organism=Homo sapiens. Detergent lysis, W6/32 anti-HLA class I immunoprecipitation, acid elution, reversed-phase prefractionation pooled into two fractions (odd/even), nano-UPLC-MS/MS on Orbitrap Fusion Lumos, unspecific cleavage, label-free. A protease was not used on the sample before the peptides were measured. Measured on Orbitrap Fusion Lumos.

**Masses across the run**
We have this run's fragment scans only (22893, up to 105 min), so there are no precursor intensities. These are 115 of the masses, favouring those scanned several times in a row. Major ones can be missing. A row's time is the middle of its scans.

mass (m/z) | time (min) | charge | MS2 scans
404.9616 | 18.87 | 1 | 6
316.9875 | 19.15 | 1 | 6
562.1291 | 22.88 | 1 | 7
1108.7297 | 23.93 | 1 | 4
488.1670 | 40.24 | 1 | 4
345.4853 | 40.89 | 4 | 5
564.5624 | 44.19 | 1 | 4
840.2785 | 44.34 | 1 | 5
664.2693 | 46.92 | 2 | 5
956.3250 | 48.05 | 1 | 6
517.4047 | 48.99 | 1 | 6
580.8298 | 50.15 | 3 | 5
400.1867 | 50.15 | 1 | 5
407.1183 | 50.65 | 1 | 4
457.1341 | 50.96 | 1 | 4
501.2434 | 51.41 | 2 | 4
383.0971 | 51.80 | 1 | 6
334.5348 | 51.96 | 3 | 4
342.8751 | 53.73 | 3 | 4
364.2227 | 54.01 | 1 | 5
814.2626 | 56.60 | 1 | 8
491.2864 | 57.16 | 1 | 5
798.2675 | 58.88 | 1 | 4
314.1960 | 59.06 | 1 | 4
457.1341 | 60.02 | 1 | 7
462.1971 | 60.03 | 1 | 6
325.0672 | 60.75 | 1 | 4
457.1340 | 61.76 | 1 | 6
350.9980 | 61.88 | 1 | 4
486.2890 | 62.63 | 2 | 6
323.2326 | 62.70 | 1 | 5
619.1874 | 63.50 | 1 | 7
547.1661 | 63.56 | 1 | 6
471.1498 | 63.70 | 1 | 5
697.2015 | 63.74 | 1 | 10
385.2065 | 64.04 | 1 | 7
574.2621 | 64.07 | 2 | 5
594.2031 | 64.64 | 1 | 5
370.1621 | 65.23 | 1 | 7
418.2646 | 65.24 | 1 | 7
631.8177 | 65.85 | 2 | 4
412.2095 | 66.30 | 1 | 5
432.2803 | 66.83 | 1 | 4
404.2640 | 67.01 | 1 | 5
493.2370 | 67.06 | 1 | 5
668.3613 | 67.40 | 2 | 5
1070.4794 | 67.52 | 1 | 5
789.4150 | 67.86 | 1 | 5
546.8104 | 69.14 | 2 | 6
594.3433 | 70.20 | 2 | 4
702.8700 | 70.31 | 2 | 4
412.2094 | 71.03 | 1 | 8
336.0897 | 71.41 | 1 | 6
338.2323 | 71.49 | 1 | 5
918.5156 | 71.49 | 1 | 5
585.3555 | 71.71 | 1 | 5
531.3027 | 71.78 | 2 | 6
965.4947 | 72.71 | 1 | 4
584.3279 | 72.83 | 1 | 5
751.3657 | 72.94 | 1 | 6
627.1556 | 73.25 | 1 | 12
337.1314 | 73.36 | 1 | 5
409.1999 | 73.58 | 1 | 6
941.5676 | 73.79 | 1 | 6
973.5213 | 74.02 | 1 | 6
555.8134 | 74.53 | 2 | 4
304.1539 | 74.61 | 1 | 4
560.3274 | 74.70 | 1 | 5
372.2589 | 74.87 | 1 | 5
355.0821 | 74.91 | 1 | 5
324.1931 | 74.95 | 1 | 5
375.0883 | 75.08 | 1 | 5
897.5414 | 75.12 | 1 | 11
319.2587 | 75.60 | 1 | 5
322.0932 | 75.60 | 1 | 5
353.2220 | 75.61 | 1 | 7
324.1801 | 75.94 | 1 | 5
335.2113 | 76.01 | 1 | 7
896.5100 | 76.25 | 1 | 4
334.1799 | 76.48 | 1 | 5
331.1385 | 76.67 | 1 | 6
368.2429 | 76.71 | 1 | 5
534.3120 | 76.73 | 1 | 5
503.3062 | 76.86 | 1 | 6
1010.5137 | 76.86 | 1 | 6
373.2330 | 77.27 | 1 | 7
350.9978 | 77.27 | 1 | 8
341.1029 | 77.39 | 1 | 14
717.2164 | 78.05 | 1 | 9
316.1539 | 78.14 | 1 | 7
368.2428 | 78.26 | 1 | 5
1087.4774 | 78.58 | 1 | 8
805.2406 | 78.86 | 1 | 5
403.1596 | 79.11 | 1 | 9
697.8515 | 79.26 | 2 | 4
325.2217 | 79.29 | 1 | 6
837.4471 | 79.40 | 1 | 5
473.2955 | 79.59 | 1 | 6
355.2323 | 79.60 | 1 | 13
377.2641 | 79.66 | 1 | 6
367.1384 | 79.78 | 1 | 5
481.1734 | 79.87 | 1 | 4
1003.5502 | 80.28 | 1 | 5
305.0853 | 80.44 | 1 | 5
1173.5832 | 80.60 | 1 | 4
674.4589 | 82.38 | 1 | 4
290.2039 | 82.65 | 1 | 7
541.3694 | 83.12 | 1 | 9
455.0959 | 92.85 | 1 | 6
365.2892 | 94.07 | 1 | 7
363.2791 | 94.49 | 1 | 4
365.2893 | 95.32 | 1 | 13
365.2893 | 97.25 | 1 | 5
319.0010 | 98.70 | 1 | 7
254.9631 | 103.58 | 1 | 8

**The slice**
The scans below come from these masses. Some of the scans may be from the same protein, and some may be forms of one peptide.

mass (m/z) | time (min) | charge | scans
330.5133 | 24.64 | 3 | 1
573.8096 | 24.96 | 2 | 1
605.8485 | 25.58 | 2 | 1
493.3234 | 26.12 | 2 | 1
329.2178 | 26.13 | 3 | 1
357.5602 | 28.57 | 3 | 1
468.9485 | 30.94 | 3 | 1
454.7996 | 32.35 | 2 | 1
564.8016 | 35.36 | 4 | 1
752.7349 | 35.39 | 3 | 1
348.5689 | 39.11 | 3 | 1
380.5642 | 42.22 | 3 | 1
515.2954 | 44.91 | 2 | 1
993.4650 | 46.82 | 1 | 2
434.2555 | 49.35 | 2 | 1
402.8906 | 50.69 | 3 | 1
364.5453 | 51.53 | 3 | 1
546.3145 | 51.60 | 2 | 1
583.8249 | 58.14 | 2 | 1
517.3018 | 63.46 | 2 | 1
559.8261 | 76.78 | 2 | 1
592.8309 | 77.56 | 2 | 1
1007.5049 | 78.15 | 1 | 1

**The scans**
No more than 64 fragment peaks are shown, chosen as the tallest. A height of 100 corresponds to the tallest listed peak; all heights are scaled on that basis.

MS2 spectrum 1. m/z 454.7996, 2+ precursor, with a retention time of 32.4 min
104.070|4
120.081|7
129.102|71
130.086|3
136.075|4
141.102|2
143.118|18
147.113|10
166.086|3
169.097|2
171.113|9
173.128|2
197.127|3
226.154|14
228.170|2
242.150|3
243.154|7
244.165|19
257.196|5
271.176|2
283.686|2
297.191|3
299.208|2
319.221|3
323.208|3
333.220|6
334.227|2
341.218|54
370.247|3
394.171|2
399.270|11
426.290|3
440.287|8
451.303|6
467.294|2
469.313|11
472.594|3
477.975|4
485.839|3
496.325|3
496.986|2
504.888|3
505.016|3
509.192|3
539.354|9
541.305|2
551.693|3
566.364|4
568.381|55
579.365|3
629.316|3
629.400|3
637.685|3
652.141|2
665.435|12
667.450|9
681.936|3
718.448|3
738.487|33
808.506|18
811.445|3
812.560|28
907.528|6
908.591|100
Peptide matches: {"GLAKVVPPK": "confident, 99%"}
Protein: Lysine-specific demethylase 4A (KDM4A, O75164)
Explained peaks: 129.102: y1-H2O | 130.086: y1-NH3 | 143.118: a2 | 147.113: y1 | 171.113: b2 | 197.127: VP internal | 226.154: b5-H2O++ | 228.170: KV internal | 242.150: b3 | 244.165: y2 | 299.208: AKV internal | 323.208: y3-H2O | 333.220: b7++ | 334.227: y6++ | 341.218: y3 | 370.247: b4 | 426.290: y8++ | 440.287: y4 | 451.303: b5-H2O | 469.313: b5 | 539.354: y5 | 568.381: b6 | 665.435: b7 | 667.450: y6 | 738.487: y7 | 908.591: precursor

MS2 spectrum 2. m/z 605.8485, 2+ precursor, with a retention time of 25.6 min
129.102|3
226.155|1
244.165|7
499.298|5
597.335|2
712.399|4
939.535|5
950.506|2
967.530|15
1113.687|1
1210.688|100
Peptide matches: {"RVKDPNSGLPK": "tentative, 60%"}
Protein: Drebrin-like protein (DBNL, Q9UJU6), if the peptide is right
Explained peaks: 129.102: y1-H2O | 226.155: y2-H2O | 244.165: y2 | 499.298: b4 | 597.335: precursor-NH3++ | 712.399: y7 | 939.535: a9 | 950.506: b9-NH3 | 967.530: b9 | 1210.688: precursor

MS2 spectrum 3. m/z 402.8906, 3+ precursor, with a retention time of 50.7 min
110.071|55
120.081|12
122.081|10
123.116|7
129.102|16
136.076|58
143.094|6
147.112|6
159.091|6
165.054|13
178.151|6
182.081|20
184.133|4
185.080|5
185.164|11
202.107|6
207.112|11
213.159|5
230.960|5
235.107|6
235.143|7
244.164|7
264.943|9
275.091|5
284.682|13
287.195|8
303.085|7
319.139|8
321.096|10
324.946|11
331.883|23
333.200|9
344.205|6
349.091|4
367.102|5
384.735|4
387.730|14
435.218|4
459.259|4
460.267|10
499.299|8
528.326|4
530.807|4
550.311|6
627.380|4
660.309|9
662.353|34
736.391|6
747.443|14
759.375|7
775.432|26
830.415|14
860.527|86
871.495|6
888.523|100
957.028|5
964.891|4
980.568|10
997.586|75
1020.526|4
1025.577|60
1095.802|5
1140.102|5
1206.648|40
Peptide matches: {"RMFARLLHY": "confident, 99%"}
Protein: GATOR1 complex protein NPRL3 (NPRL3, Q12980)
Explained peaks: 110.071: immonium H | 120.081: immonium F | 136.076: immonium Y | 182.081: y1 | 319.139: y2 | 435.218: b3 | 662.353: b5 | 747.443: a6 | 775.432: b6 | 860.527: a7 | 871.495: b7-NH3 | 888.523: b7 | 997.586: a8 | 1025.577: b8 | 1206.648: precursor

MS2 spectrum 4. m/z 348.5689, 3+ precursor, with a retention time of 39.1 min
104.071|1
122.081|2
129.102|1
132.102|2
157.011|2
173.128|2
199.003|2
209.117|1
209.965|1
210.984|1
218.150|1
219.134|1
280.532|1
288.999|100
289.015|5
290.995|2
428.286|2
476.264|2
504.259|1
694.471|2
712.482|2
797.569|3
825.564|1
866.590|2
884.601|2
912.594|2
Peptide matches: {"RVKKLSLSL": "leaning, 65%", "AKKQKKISL": "doubtful, 25%"}
Protein: Sperm-associated antigen 5 (SPAG5, Q96R06), if the peptide is right
Explained peaks (top candidate): 132.102: y1 | 219.134: y2 | 694.471: b6-H2O | 712.482: b6 | 797.569: a7 | 825.564: b7 | 884.601: a8 | 912.594: b8

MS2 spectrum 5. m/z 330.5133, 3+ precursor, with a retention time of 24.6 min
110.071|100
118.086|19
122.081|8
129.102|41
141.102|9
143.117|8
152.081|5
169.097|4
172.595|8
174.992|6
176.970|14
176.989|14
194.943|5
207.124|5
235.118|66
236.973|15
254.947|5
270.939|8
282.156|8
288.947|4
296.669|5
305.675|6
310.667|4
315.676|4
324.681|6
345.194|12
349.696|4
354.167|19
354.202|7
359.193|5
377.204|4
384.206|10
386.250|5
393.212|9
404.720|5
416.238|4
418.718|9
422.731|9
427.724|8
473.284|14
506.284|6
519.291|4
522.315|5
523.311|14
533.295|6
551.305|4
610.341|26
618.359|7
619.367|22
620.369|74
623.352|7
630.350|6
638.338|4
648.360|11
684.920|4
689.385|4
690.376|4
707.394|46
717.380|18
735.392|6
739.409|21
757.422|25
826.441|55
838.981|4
Peptide matches: {"HPHLRGSSV": "confident, 98%"}
Protein: Transducin-like enhancer protein 2 (TLE2, Q04725)
Explained peaks: 110.071: immonium H | 118.086: y1 | 207.124: a2 | 235.118: b2 | 349.696: b6++ | 354.167: b3-H2O | 384.206: b7-H2O++ | 393.212: b7++ | 427.724: b8-H2O++ | 618.359: y6 | 623.352: b5-H2O | 648.360: PHLRGS internal

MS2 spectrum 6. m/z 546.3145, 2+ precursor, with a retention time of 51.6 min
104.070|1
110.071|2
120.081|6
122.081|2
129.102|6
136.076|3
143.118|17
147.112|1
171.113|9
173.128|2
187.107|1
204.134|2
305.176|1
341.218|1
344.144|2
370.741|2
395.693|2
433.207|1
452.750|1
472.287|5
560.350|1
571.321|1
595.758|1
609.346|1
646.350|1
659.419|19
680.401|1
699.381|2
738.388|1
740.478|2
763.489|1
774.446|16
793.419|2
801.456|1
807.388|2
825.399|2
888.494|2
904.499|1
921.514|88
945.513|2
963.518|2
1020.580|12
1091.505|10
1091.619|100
Peptide matches: {"AVFDVRLSGK": "confident, 99%"}
Protein: Multivesicular body subunit 12A (MVB12A, Q96EY5)
Explained peaks: 120.081: immonium F | 129.102: y1-H2O | 143.118: a2 | 147.112: y1 | 171.113: b2 | 187.107: y2-NH3 | 204.134: y2 | 433.207: b4 | 452.750: y8-NH3++ | 560.350: y5 | 659.419: y6 | 774.446: y7 | 801.456: b7 | 888.494: b8 | 921.514: y8 | 945.513: b9 | 1020.580: y9 | 1091.619: precursor

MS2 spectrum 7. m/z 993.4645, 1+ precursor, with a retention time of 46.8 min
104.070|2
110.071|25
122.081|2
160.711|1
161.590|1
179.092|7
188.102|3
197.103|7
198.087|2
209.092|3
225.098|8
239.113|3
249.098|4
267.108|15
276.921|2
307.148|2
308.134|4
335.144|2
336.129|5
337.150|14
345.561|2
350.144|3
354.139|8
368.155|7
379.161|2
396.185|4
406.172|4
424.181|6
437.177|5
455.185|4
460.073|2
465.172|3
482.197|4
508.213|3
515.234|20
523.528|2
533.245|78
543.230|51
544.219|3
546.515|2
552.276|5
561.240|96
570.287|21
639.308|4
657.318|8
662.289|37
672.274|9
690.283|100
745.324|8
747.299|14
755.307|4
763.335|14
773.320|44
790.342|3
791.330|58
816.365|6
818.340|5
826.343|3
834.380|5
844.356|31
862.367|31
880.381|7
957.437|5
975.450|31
Peptide matches: {"[-17.0265]-QPQSHETAL": "confident, 99%"}
Protein: Poly [ADP-ribose] polymerase tankyrase-1 (TNKS, O95271)
Explained peaks: 110.071: immonium H | 197.103: SH-CO internal | 209.092: b2 | 225.098: SH internal | 239.113: HE-CO internal | 249.098: HE-H2O internal | 267.108: HE internal | 336.129: SHE-H2O internal | 337.150: b3 | 350.144: HET-H2O internal | 354.139: SHE internal | 368.155: HET internal | 396.185: a4 | 406.172: b4-H2O | 424.181: b4 | 455.185: SHET internal | 482.197: QSHE internal | 533.245: a5 | 543.230: b5-H2O | 544.219: b5-NH3 | 552.276: y5-H2O | 561.240: b5 | 570.287: y5 | 639.308: y6-H2O | 657.318: y6 | 662.289: a6 | 672.274: b6-H2O | 690.283: b6 | 763.335: a7 | 773.320: b7-H2O | 791.330: b7 | 844.356: b8-H2O | 862.367: b8 | 975.450: precursor-H2O

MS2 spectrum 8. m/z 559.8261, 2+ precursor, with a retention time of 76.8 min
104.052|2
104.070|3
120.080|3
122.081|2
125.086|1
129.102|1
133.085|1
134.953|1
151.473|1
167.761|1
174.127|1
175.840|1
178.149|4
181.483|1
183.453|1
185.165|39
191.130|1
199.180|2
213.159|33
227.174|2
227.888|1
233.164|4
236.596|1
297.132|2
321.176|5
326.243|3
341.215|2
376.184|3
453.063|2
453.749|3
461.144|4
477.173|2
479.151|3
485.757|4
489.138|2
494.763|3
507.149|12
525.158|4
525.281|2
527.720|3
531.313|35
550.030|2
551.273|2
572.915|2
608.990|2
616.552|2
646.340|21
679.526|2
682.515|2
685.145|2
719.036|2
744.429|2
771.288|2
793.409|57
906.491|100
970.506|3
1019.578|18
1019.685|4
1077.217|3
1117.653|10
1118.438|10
Peptide matches: {"VLLFDPISSK": "confident, 99%"}
Protein: DDB1- and CUL4-associated factor 10 (DCAF10, Q5QP82)
Explained peaks: 120.080: immonium F | 129.102: y1-H2O | 185.165: a2 | 199.180: LL-CO internal | 213.159: b2 | 227.174: LL internal | 321.176: y3 | 326.243: b3 | 376.184: LFD internal | 453.749: y8++ | 531.313: y5 | 646.340: y6 | 793.409: y7 | 906.491: y8 | 1019.578: y9

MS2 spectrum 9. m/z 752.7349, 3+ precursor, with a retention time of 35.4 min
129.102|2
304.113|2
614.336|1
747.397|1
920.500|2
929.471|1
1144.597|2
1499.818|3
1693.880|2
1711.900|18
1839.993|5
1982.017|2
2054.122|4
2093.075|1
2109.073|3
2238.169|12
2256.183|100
Peptide matches: {"SDTIKPDVQKSKEYFSKQK": "fairly confident, 90%"}
Protein: Peroxiredoxin-1 (PRDX1, Q06830)
Explained peaks: 129.102: y1-H2O | 304.113: b3 | 920.500: y15++ | 929.471: y7 | 1144.597: y9 | 1499.818: y12 | 1693.880: y14-H2O | 1711.900: y14 | 1839.993: y15 | 1982.017: b17 | 2054.122: y17 | 2256.183: precursor

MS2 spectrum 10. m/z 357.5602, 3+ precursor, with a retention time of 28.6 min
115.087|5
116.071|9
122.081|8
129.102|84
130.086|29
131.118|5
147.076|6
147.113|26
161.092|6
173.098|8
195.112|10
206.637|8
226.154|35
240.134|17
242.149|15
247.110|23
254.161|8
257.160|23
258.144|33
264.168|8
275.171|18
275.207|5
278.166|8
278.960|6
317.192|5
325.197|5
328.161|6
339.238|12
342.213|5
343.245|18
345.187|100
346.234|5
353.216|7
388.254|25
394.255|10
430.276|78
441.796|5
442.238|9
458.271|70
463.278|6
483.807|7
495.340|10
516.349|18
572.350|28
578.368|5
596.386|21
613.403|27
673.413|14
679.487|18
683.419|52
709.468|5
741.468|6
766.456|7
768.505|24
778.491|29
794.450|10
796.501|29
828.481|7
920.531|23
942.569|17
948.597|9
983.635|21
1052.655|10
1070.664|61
Peptide matches: {"STRIPKIQK": "confident, 99%"}
Protein: Heat shock cognate 71 kDa protein (HSPA8, P11142) (or a close relative)
Explained peaks: 129.102: y1-H2O | 130.086: y1-NH3 | 147.113: y1 | 161.092: a2 | 173.098: b3++ | 226.154: PK internal | 242.149: IQ internal | 257.160: y2-H2O | 258.144: y2-NH3 | 275.171: y2 | 278.166: b5++ | 317.192: a3 | 328.161: b3-NH3 | 339.238: IPK internal | 342.213: b6++ | 345.187: b3 | 388.254: y3 | 430.276: a4 | 441.796: y7++ | 458.271: b4 | 483.807: y8-NH3++ | 495.340: RIPK internal | 516.349: y4 | 613.403: y5 | 683.419: b6 | 768.505: a7 | 778.491: b7-H2O | 796.501: b7 | 983.635: y8 | 1070.664: precursor

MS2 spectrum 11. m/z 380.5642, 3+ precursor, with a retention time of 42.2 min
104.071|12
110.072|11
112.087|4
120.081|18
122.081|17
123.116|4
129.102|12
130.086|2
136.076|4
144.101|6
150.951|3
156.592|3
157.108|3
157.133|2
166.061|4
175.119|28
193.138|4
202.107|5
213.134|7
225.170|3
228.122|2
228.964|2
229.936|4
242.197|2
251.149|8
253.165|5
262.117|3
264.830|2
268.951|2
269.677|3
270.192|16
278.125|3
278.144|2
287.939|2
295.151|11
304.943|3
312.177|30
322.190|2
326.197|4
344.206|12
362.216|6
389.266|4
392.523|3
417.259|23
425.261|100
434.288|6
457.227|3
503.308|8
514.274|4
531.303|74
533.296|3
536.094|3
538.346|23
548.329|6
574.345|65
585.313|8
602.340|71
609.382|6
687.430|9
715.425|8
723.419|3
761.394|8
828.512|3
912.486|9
Peptide matches: {"RLFNAIIHR": "confident, 99%"}
Protein: Plectin (PLEC, Q15149)
Explained peaks: 110.072: immonium H | 112.087: immonium R-NH3 | 120.081: immonium F | 156.592: y2++ | 157.108: y1-H2O | 175.119: y1 | 213.134: y3++ | 242.197: a2 | 251.149: IH internal | 253.165: b2-NH3 | 262.117: FN internal | 269.677: y4++ | 270.192: b2 | 295.151: y2-NH3 | 312.177: y2 | 362.216: y6++ | 389.266: a3 | 417.259: b3 | 425.261: y3 | 503.308: a4 | 514.274: b4-NH3 | 531.303: b4 | 538.346: y4 | 574.345: a5 | 585.313: b5-NH3 | 602.340: b5 | 609.382: y5 | 687.430: a6 | 715.425: b6 | 723.419: y6 | 828.512: b7

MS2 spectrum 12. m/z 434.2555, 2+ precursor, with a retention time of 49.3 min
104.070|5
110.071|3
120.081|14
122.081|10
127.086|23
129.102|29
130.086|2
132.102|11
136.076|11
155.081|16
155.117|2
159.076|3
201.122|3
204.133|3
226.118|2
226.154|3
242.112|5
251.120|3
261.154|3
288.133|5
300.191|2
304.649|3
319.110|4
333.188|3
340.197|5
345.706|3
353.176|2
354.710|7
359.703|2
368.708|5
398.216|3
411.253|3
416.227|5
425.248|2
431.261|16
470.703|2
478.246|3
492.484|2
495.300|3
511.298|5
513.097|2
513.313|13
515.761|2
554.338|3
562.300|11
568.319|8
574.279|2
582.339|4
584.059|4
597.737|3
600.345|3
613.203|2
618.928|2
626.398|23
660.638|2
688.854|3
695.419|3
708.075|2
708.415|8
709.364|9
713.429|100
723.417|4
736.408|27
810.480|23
Peptide matches: {"GPSLRGPAL": "confident, 99%"}
Protein: Rhotekin-2 (RTKN2, Q8IZC4)
Explained peaks: 127.086: a2 | 132.102: y1 | 155.081: b2 | 201.122: SL internal | 226.118: GPA internal | 242.112: b3 | 300.191: y3 | 333.188: b7++ | 359.703: b8-H2O++ | 368.708: b8++ | 425.248: precursor-H2O++ | 511.298: b5 | 513.313: y5 | 568.319: b6 | 626.398: y6 | 695.419: y7-H2O | 708.415: a8 | 713.429: y7 | 736.408: b8 | 810.480: y8

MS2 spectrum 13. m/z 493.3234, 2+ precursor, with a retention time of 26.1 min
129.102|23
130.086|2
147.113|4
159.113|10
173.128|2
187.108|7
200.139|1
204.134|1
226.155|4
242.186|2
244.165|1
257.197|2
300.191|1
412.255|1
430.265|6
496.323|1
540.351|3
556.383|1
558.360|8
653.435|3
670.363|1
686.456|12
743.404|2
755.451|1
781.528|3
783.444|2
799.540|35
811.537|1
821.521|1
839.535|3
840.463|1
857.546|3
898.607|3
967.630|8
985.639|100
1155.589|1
Peptide matches: {"SVLKKPSVK": "confident, 99%"}
Protein: Cell division cycle-associated protein 2 (CDCA2, Q69YH5)
Explained peaks: 129.102: y1-H2O | 130.086: y1-NH3 | 147.113: y1 | 159.113: a2 | 187.108: b2 | 300.191: b3 | 412.255: y4-H2O | 430.265: y4 | 540.351: y5-H2O | 556.383: b5 | 558.360: y5 | 653.435: b6 | 686.456: y6 | 781.528: y7-H2O | 799.540: y7 | 811.537: a8 | 821.521: b8-H2O | 839.535: b8 | 898.607: y8 | 985.639: precursor

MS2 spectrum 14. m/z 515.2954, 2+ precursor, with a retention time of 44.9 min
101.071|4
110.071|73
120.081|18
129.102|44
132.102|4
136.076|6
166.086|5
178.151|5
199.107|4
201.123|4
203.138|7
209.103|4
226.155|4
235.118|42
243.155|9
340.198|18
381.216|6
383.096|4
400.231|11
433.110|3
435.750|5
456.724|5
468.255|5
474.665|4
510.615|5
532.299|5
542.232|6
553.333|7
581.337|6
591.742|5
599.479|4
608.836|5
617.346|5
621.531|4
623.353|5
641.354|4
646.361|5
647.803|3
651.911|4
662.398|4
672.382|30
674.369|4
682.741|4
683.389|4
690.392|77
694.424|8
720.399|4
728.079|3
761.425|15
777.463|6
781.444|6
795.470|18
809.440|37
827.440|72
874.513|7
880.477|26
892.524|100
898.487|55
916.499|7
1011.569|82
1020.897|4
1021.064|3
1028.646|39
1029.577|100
Peptide matches: {"HPTLLQHAL": "confident, 99%"}
Protein: GATOR1 complex protein NPRL3 (NPRL3, Q12980)
Explained peaks: 101.071: immonium Q | 110.071: immonium H | 132.102: y1 | 199.107: PT internal | 203.138: y2 | 209.103: HA internal | 235.118: b2 | 340.198: y3 | 468.255: y4 | 553.333: PTLLQ internal | 581.337: y5 | 662.398: a6 | 672.382: b6-H2O | 690.392: b6 | 694.424: y6 | 777.463: y7-H2O | 795.470: y7 | 809.440: b7-H2O | 874.513: y8-H2O | 880.477: b8-H2O | 892.524: y8 | 898.487: b8 | 1029.577: precursor

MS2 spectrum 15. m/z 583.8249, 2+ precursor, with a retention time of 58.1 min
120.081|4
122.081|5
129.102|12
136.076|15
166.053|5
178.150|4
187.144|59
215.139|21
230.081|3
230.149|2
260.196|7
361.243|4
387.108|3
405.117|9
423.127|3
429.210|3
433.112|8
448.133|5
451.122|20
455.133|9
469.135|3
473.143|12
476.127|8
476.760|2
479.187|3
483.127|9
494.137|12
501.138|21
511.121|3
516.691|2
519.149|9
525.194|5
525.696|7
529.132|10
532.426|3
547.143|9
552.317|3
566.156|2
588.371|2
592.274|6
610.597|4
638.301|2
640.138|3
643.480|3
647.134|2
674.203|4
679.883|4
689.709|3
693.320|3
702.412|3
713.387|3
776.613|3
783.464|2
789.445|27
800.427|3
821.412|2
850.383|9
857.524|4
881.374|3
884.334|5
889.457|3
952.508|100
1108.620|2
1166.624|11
Peptide matches: {"TLYSNNITKL": "confident, 99%"}
Protein: NAD(P) transhydrogenase, mitochondrial (NNT, Q13423)
Explained peaks: 136.076: immonium Y | 187.144: a2 | 215.139: b2 | 230.149: TK internal | 260.196: y2 | 361.243: y3 | 429.210: SNNI internal | 476.760: y8++ | 479.187: YSNN internal | 588.371: y5 | 693.320: b6 | 702.412: y6 | 789.445: y7 | 952.508: y8

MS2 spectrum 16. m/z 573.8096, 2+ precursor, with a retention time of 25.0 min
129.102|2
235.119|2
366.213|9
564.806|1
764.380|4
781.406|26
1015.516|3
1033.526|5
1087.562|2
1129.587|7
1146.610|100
Peptide matches: {"RPRQQDPHL": "fairly confident, 90%"}
Protein: Leukocyte receptor cluster member 1 (LENG1, Q96BZ8)
Explained peaks: 366.213: y3 | 564.806: precursor-H2O++ | 764.380: b6-NH3 | 781.406: b6 | 1015.516: b8 | 1146.610: precursor

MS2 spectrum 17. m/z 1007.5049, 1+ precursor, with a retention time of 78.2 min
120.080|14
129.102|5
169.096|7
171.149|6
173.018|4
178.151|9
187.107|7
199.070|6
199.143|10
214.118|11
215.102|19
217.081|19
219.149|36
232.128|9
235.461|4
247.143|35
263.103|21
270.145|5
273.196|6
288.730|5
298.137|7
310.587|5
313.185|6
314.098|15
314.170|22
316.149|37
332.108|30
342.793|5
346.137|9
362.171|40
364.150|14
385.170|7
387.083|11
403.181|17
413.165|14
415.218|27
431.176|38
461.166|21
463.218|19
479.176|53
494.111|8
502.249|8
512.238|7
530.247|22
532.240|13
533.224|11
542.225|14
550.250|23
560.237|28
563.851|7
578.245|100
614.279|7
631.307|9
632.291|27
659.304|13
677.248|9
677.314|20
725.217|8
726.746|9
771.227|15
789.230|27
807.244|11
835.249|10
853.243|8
Peptide matches: {"VFDTDVVNV": "confident, 99%"}
Protein: Rhotekin-2 (RTKN2, Q8IZC4)
Explained peaks: 120.080: immonium F | 214.118: y2-H2O | 219.149: a2 | 232.128: y2 | 247.143: b2 | 298.137: TDV-H2O internal | 313.185: y3-H2O | 314.098: DTD-H2O internal | 314.170: DVV internal | 316.149: TDV internal | 332.108: DTD internal | 346.137: FDT-H2O internal | 362.171: b3 | 364.150: FDT internal | 415.218: TDVV internal | 431.176: DTDV internal | 463.218: b4 | 479.176: FDTD internal | 550.250: a5 | 560.237: b5-H2O | 578.245: b5 | 659.304: b6-H2O | 677.314: b6

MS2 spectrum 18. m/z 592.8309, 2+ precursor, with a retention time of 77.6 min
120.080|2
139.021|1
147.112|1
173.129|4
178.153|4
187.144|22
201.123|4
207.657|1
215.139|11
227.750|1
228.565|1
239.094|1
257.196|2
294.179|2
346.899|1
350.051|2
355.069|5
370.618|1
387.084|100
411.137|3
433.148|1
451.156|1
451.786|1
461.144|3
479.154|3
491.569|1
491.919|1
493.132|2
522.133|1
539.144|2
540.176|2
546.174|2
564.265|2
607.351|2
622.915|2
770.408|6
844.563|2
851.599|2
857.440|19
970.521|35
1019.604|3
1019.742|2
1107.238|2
Peptide matches: {"TLLSYELAFK": "confident, 99%"}
Protein: Interleukin-9 receptor (IL9R, Q01113)
Explained peaks: 120.080: immonium F | 147.112: y1 | 187.144: a2 | 215.139: b2 | 294.179: y2 | 607.351: y5 | 770.408: y6 | 857.440: y7 | 970.521: y8

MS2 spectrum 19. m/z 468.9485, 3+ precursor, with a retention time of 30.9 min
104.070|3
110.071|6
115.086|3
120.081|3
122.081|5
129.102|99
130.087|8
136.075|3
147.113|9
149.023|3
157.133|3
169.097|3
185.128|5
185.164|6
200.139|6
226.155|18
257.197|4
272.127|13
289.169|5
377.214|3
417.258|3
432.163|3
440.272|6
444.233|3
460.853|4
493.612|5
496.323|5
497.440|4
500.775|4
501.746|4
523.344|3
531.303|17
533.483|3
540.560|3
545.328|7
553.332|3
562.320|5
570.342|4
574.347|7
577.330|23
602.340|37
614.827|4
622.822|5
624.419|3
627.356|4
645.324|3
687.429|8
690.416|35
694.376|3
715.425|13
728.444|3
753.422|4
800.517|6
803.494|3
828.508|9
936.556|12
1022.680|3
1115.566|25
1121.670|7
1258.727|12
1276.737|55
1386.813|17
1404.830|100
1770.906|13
Compared with scan 11, the neutral mass is about 265.15 Da heavier. Recurring here: scan 11's b3, b4, b5, b6 and b7. Moved by the same mass, divided by the ion's charge: scan 11's y1 to 440.272 (y3 here), y2 to 577.330 (y4 here), y2++ to 289.169 (y4++ here), y3 to 690.416 (y5 here), y4 to 803.494 (y6 here).
Peptide matches: {"RLFNAIIHRHK": "confident, 99%"}
Protein: Plectin (PLEC, Q15149)
Explained peaks: 110.071: immonium H | 120.081: immonium F | 129.102: y1-H2O | 130.087: y1-NH3 | 147.113: y1 | 289.169: y4++ | 417.258: b3 | 440.272: y3 | 531.303: b4 | 574.347: a5 | 577.330: y4 | 602.340: b5 | 687.429: a6 | 690.416: y5 | 715.425: b6 | 800.517: a7 | 803.494: y6 | 828.508: b7 | 1121.670: b9 | 1258.727: b10 | 1404.830: precursor

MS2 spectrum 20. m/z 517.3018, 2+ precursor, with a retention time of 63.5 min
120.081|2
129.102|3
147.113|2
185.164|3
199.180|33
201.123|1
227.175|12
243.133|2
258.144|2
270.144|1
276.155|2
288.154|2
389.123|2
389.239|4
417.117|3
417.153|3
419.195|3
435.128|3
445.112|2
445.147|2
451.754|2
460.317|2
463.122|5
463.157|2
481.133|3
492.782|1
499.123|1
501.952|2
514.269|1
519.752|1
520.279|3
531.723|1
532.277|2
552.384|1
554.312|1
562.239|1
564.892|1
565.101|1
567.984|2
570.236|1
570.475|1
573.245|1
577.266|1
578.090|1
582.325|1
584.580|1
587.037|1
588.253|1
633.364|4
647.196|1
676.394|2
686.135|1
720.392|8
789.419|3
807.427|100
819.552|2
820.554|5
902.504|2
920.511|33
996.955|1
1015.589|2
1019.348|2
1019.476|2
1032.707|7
Peptide matches: {"LSSILQM[+15.9949]LL": "fairly confident, 85%", "LLSSILM[+15.9949]QL": "doubtful, 5%"}
Explained peaks (top candidate): 201.123: b2 | 227.175: y2-H2O | 270.144: b3-H2O | 288.154: b3 | 520.279: y4 | 633.364: y5 | 789.419: b7 | 902.504: b8 | 920.511: y8

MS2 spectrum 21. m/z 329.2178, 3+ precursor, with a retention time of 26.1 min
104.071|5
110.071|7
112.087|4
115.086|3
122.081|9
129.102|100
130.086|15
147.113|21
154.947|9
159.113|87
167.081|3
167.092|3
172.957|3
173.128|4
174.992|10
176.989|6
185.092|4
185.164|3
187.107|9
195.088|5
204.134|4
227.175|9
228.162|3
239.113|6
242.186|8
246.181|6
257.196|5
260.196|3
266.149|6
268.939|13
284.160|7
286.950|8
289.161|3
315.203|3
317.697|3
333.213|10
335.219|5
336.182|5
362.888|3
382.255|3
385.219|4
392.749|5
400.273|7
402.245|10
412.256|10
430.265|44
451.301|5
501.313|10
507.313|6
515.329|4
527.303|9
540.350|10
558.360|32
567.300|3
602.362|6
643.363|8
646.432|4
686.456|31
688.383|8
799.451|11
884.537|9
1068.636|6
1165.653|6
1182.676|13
The same neutral mass as scan 13, at another charge and at about the same time. The peaks in common include that scan's b2, y1, y4, y5 and y6.
Peptide matches: {"SVLKKPSVK": "confident, 99%"}
Protein: Cell division cycle-associated protein 2 (CDCA2, Q69YH5)
Explained peaks: 129.102: y1-H2O | 130.086: y1-NH3 | 147.113: y1 | 159.113: a2 | 167.081: PS-H2O internal | 185.092: PS internal | 187.107: b2 | 242.186: LK internal | 246.181: y2 | 257.196: KK internal | 266.149: PSV-H2O internal | 284.160: PSV internal | 315.203: y3-H2O | 333.213: y3 | 335.219: y6-NH3++ | 400.273: y7++ | 412.256: y4-H2O | 430.265: y4 | 540.350: y5-H2O | 558.360: y5 | 686.456: y6

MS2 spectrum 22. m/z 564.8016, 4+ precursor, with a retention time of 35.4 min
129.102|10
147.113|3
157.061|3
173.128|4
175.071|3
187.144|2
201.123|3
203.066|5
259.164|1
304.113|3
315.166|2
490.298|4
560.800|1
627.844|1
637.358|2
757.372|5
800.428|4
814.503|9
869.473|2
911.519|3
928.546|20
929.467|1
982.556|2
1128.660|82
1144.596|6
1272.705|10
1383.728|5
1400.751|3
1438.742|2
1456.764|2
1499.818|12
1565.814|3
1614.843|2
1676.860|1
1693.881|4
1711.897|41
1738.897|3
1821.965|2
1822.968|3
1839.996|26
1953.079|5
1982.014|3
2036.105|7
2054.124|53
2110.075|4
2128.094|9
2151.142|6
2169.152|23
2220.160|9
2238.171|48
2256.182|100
The same neutral mass as scan 9, at another charge and at about the same time. The peaks in common include that scan's b3, b17, y7, y9, y12, y14, y15 and y17.
Peptide matches: {"SDTIKPDVQKSKEYFSKQK": "confident, 99%"}
Protein: Peroxiredoxin-1 (PRDX1, Q06830)
Explained peaks: 129.102: y1-H2O | 147.113: y1 | 175.071: a2 | 203.066: b2 | 304.113: b3 | 490.298: y4 | 627.844: y10-H2O++ | 757.372: b7 | 800.428: y6 | 929.467: y7 | 1144.596: y9 | 1383.728: y11-NH3 | 1400.751: y11 | 1438.742: b13-H2O | 1456.764: b13 | 1499.818: y12 | 1614.843: y13 | 1693.881: y14-H2O | 1711.897: y14 | 1822.968: y15-NH3 | 1839.996: y15 | 1953.079: y16 | 1982.014: b17 | 2036.105: y17-H2O | 2054.124: y17 | 2110.075: b18 | 2151.142: y18-H2O | 2169.152: y18 | 2256.182: precursor

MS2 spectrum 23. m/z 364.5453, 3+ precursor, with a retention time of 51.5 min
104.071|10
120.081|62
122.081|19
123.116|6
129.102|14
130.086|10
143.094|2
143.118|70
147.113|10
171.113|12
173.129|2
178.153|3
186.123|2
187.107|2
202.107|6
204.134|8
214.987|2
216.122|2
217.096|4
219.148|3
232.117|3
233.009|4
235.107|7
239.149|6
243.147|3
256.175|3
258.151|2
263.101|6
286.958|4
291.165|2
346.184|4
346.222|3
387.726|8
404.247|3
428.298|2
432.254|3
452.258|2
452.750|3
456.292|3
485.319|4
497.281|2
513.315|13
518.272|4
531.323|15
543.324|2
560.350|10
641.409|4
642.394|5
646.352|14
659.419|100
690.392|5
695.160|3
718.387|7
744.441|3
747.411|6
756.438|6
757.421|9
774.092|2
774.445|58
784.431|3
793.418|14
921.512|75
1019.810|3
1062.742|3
The same neutral mass as scan 6, at another charge and at about the same time. Recurring here: scan 6's b2, y1, y2, y5, y6, y7 and y8.
Peptide matches: {"AVFDVRLSGK": "confident, 99%"}
Protein: Multivesicular body subunit 12A (MVB12A, Q96EY5)
Explained peaks: 120.081: immonium F | 129.102: y1-H2O | 130.086: y1-NH3 | 143.118: a2 | 147.113: y1 | 171.113: b2 | 186.123: y2-H2O | 187.107: y2-NH3 | 204.134: y2 | 235.107: FD-CO internal | 256.175: VR internal | 263.101: FD internal | 291.165: y3 | 387.726: y7++ | 404.247: y4 | 452.258: y8-H2O++ | 452.750: y8-NH3++ | 456.292: VRLS internal | 518.272: FDVR internal | 543.324: y5-NH3 | 560.350: y5 | 641.409: y6-H2O | 642.394: y6-NH3 | 659.419: y6 | 756.438: y7-H2O | 757.421: y7-NH3 | 774.445: y7 | 784.431: b7-NH3 | 921.512: y8

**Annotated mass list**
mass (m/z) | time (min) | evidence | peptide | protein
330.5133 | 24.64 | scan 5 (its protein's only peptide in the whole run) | HPHLRGSSV | TLE2 (rests on one peptide)
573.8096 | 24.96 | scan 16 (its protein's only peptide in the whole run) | RPRQQDPHL | LENG1 (rests on one peptide)
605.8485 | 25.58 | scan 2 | RVKDPNSGLPK (uncertain) | DBNL, if the peptide is right
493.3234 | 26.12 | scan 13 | SVLKKPSVK | CDCA2
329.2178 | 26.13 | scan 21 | SVLKKPSVK | CDCA2
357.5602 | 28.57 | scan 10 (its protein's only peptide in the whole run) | STRIPKIQK | HSPA8 (or a close relative) (rests on one peptide)
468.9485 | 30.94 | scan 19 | RLFNAIIHRHK | PLEC
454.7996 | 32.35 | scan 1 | GLAKVVPPK | KDM4A
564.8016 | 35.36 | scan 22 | SDTIKPDVQKSKEYFSKQK | PRDX1
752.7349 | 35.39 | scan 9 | SDTIKPDVQKSKEYFSKQK | PRDX1
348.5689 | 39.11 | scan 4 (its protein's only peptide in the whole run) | RVKKLSLSL (uncertain) | SPAG5, if the peptide is right (rests on one peptide)
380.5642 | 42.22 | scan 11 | RLFNAIIHR | PLEC
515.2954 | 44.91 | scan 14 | HPTLLQHAL | NPRL3
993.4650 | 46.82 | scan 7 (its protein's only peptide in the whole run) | [-17.0265]-QPQSHETAL | TNKS (rests on one peptide)
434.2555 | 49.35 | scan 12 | GPSLRGPAL | RTKN2
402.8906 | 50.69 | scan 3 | RMFARLLHY | NPRL3
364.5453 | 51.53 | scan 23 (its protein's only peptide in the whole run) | AVFDVRLSGK | MVB12A (rests on one peptide)
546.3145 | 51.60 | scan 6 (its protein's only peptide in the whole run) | AVFDVRLSGK | MVB12A (rests on one peptide)
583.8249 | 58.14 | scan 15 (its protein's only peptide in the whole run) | TLYSNNITKL | NNT (rests on one peptide)
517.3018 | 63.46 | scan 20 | LSSILQM[+15.9949]LL | -
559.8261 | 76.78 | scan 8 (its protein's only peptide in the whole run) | VLLFDPISSK | DCAF10 (rests on one peptide)
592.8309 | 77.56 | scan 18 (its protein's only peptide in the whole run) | TLLSYELAFK | IL9R (rests on one peptide)
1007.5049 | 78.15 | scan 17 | VFDTDVVNV | RTKN2

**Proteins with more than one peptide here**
- Scans 3 and 14: 2 peptides of GATOR1 complex protein NPRL3 (NPRL3, Q12980). These scans cover residues 96-104 and 511-519 of its 569 residues.
- Scans 11 and 19: 2 peptides of Plectin (PLEC, Q15149). These scans cover residues 328-338 of its 4684 residues.
- Scans 12 and 17: 2 peptides of Rhotekin-2 (RTKN2, Q8IZC4). These scans cover residues 3-11 and 140-148 of its 609 residues.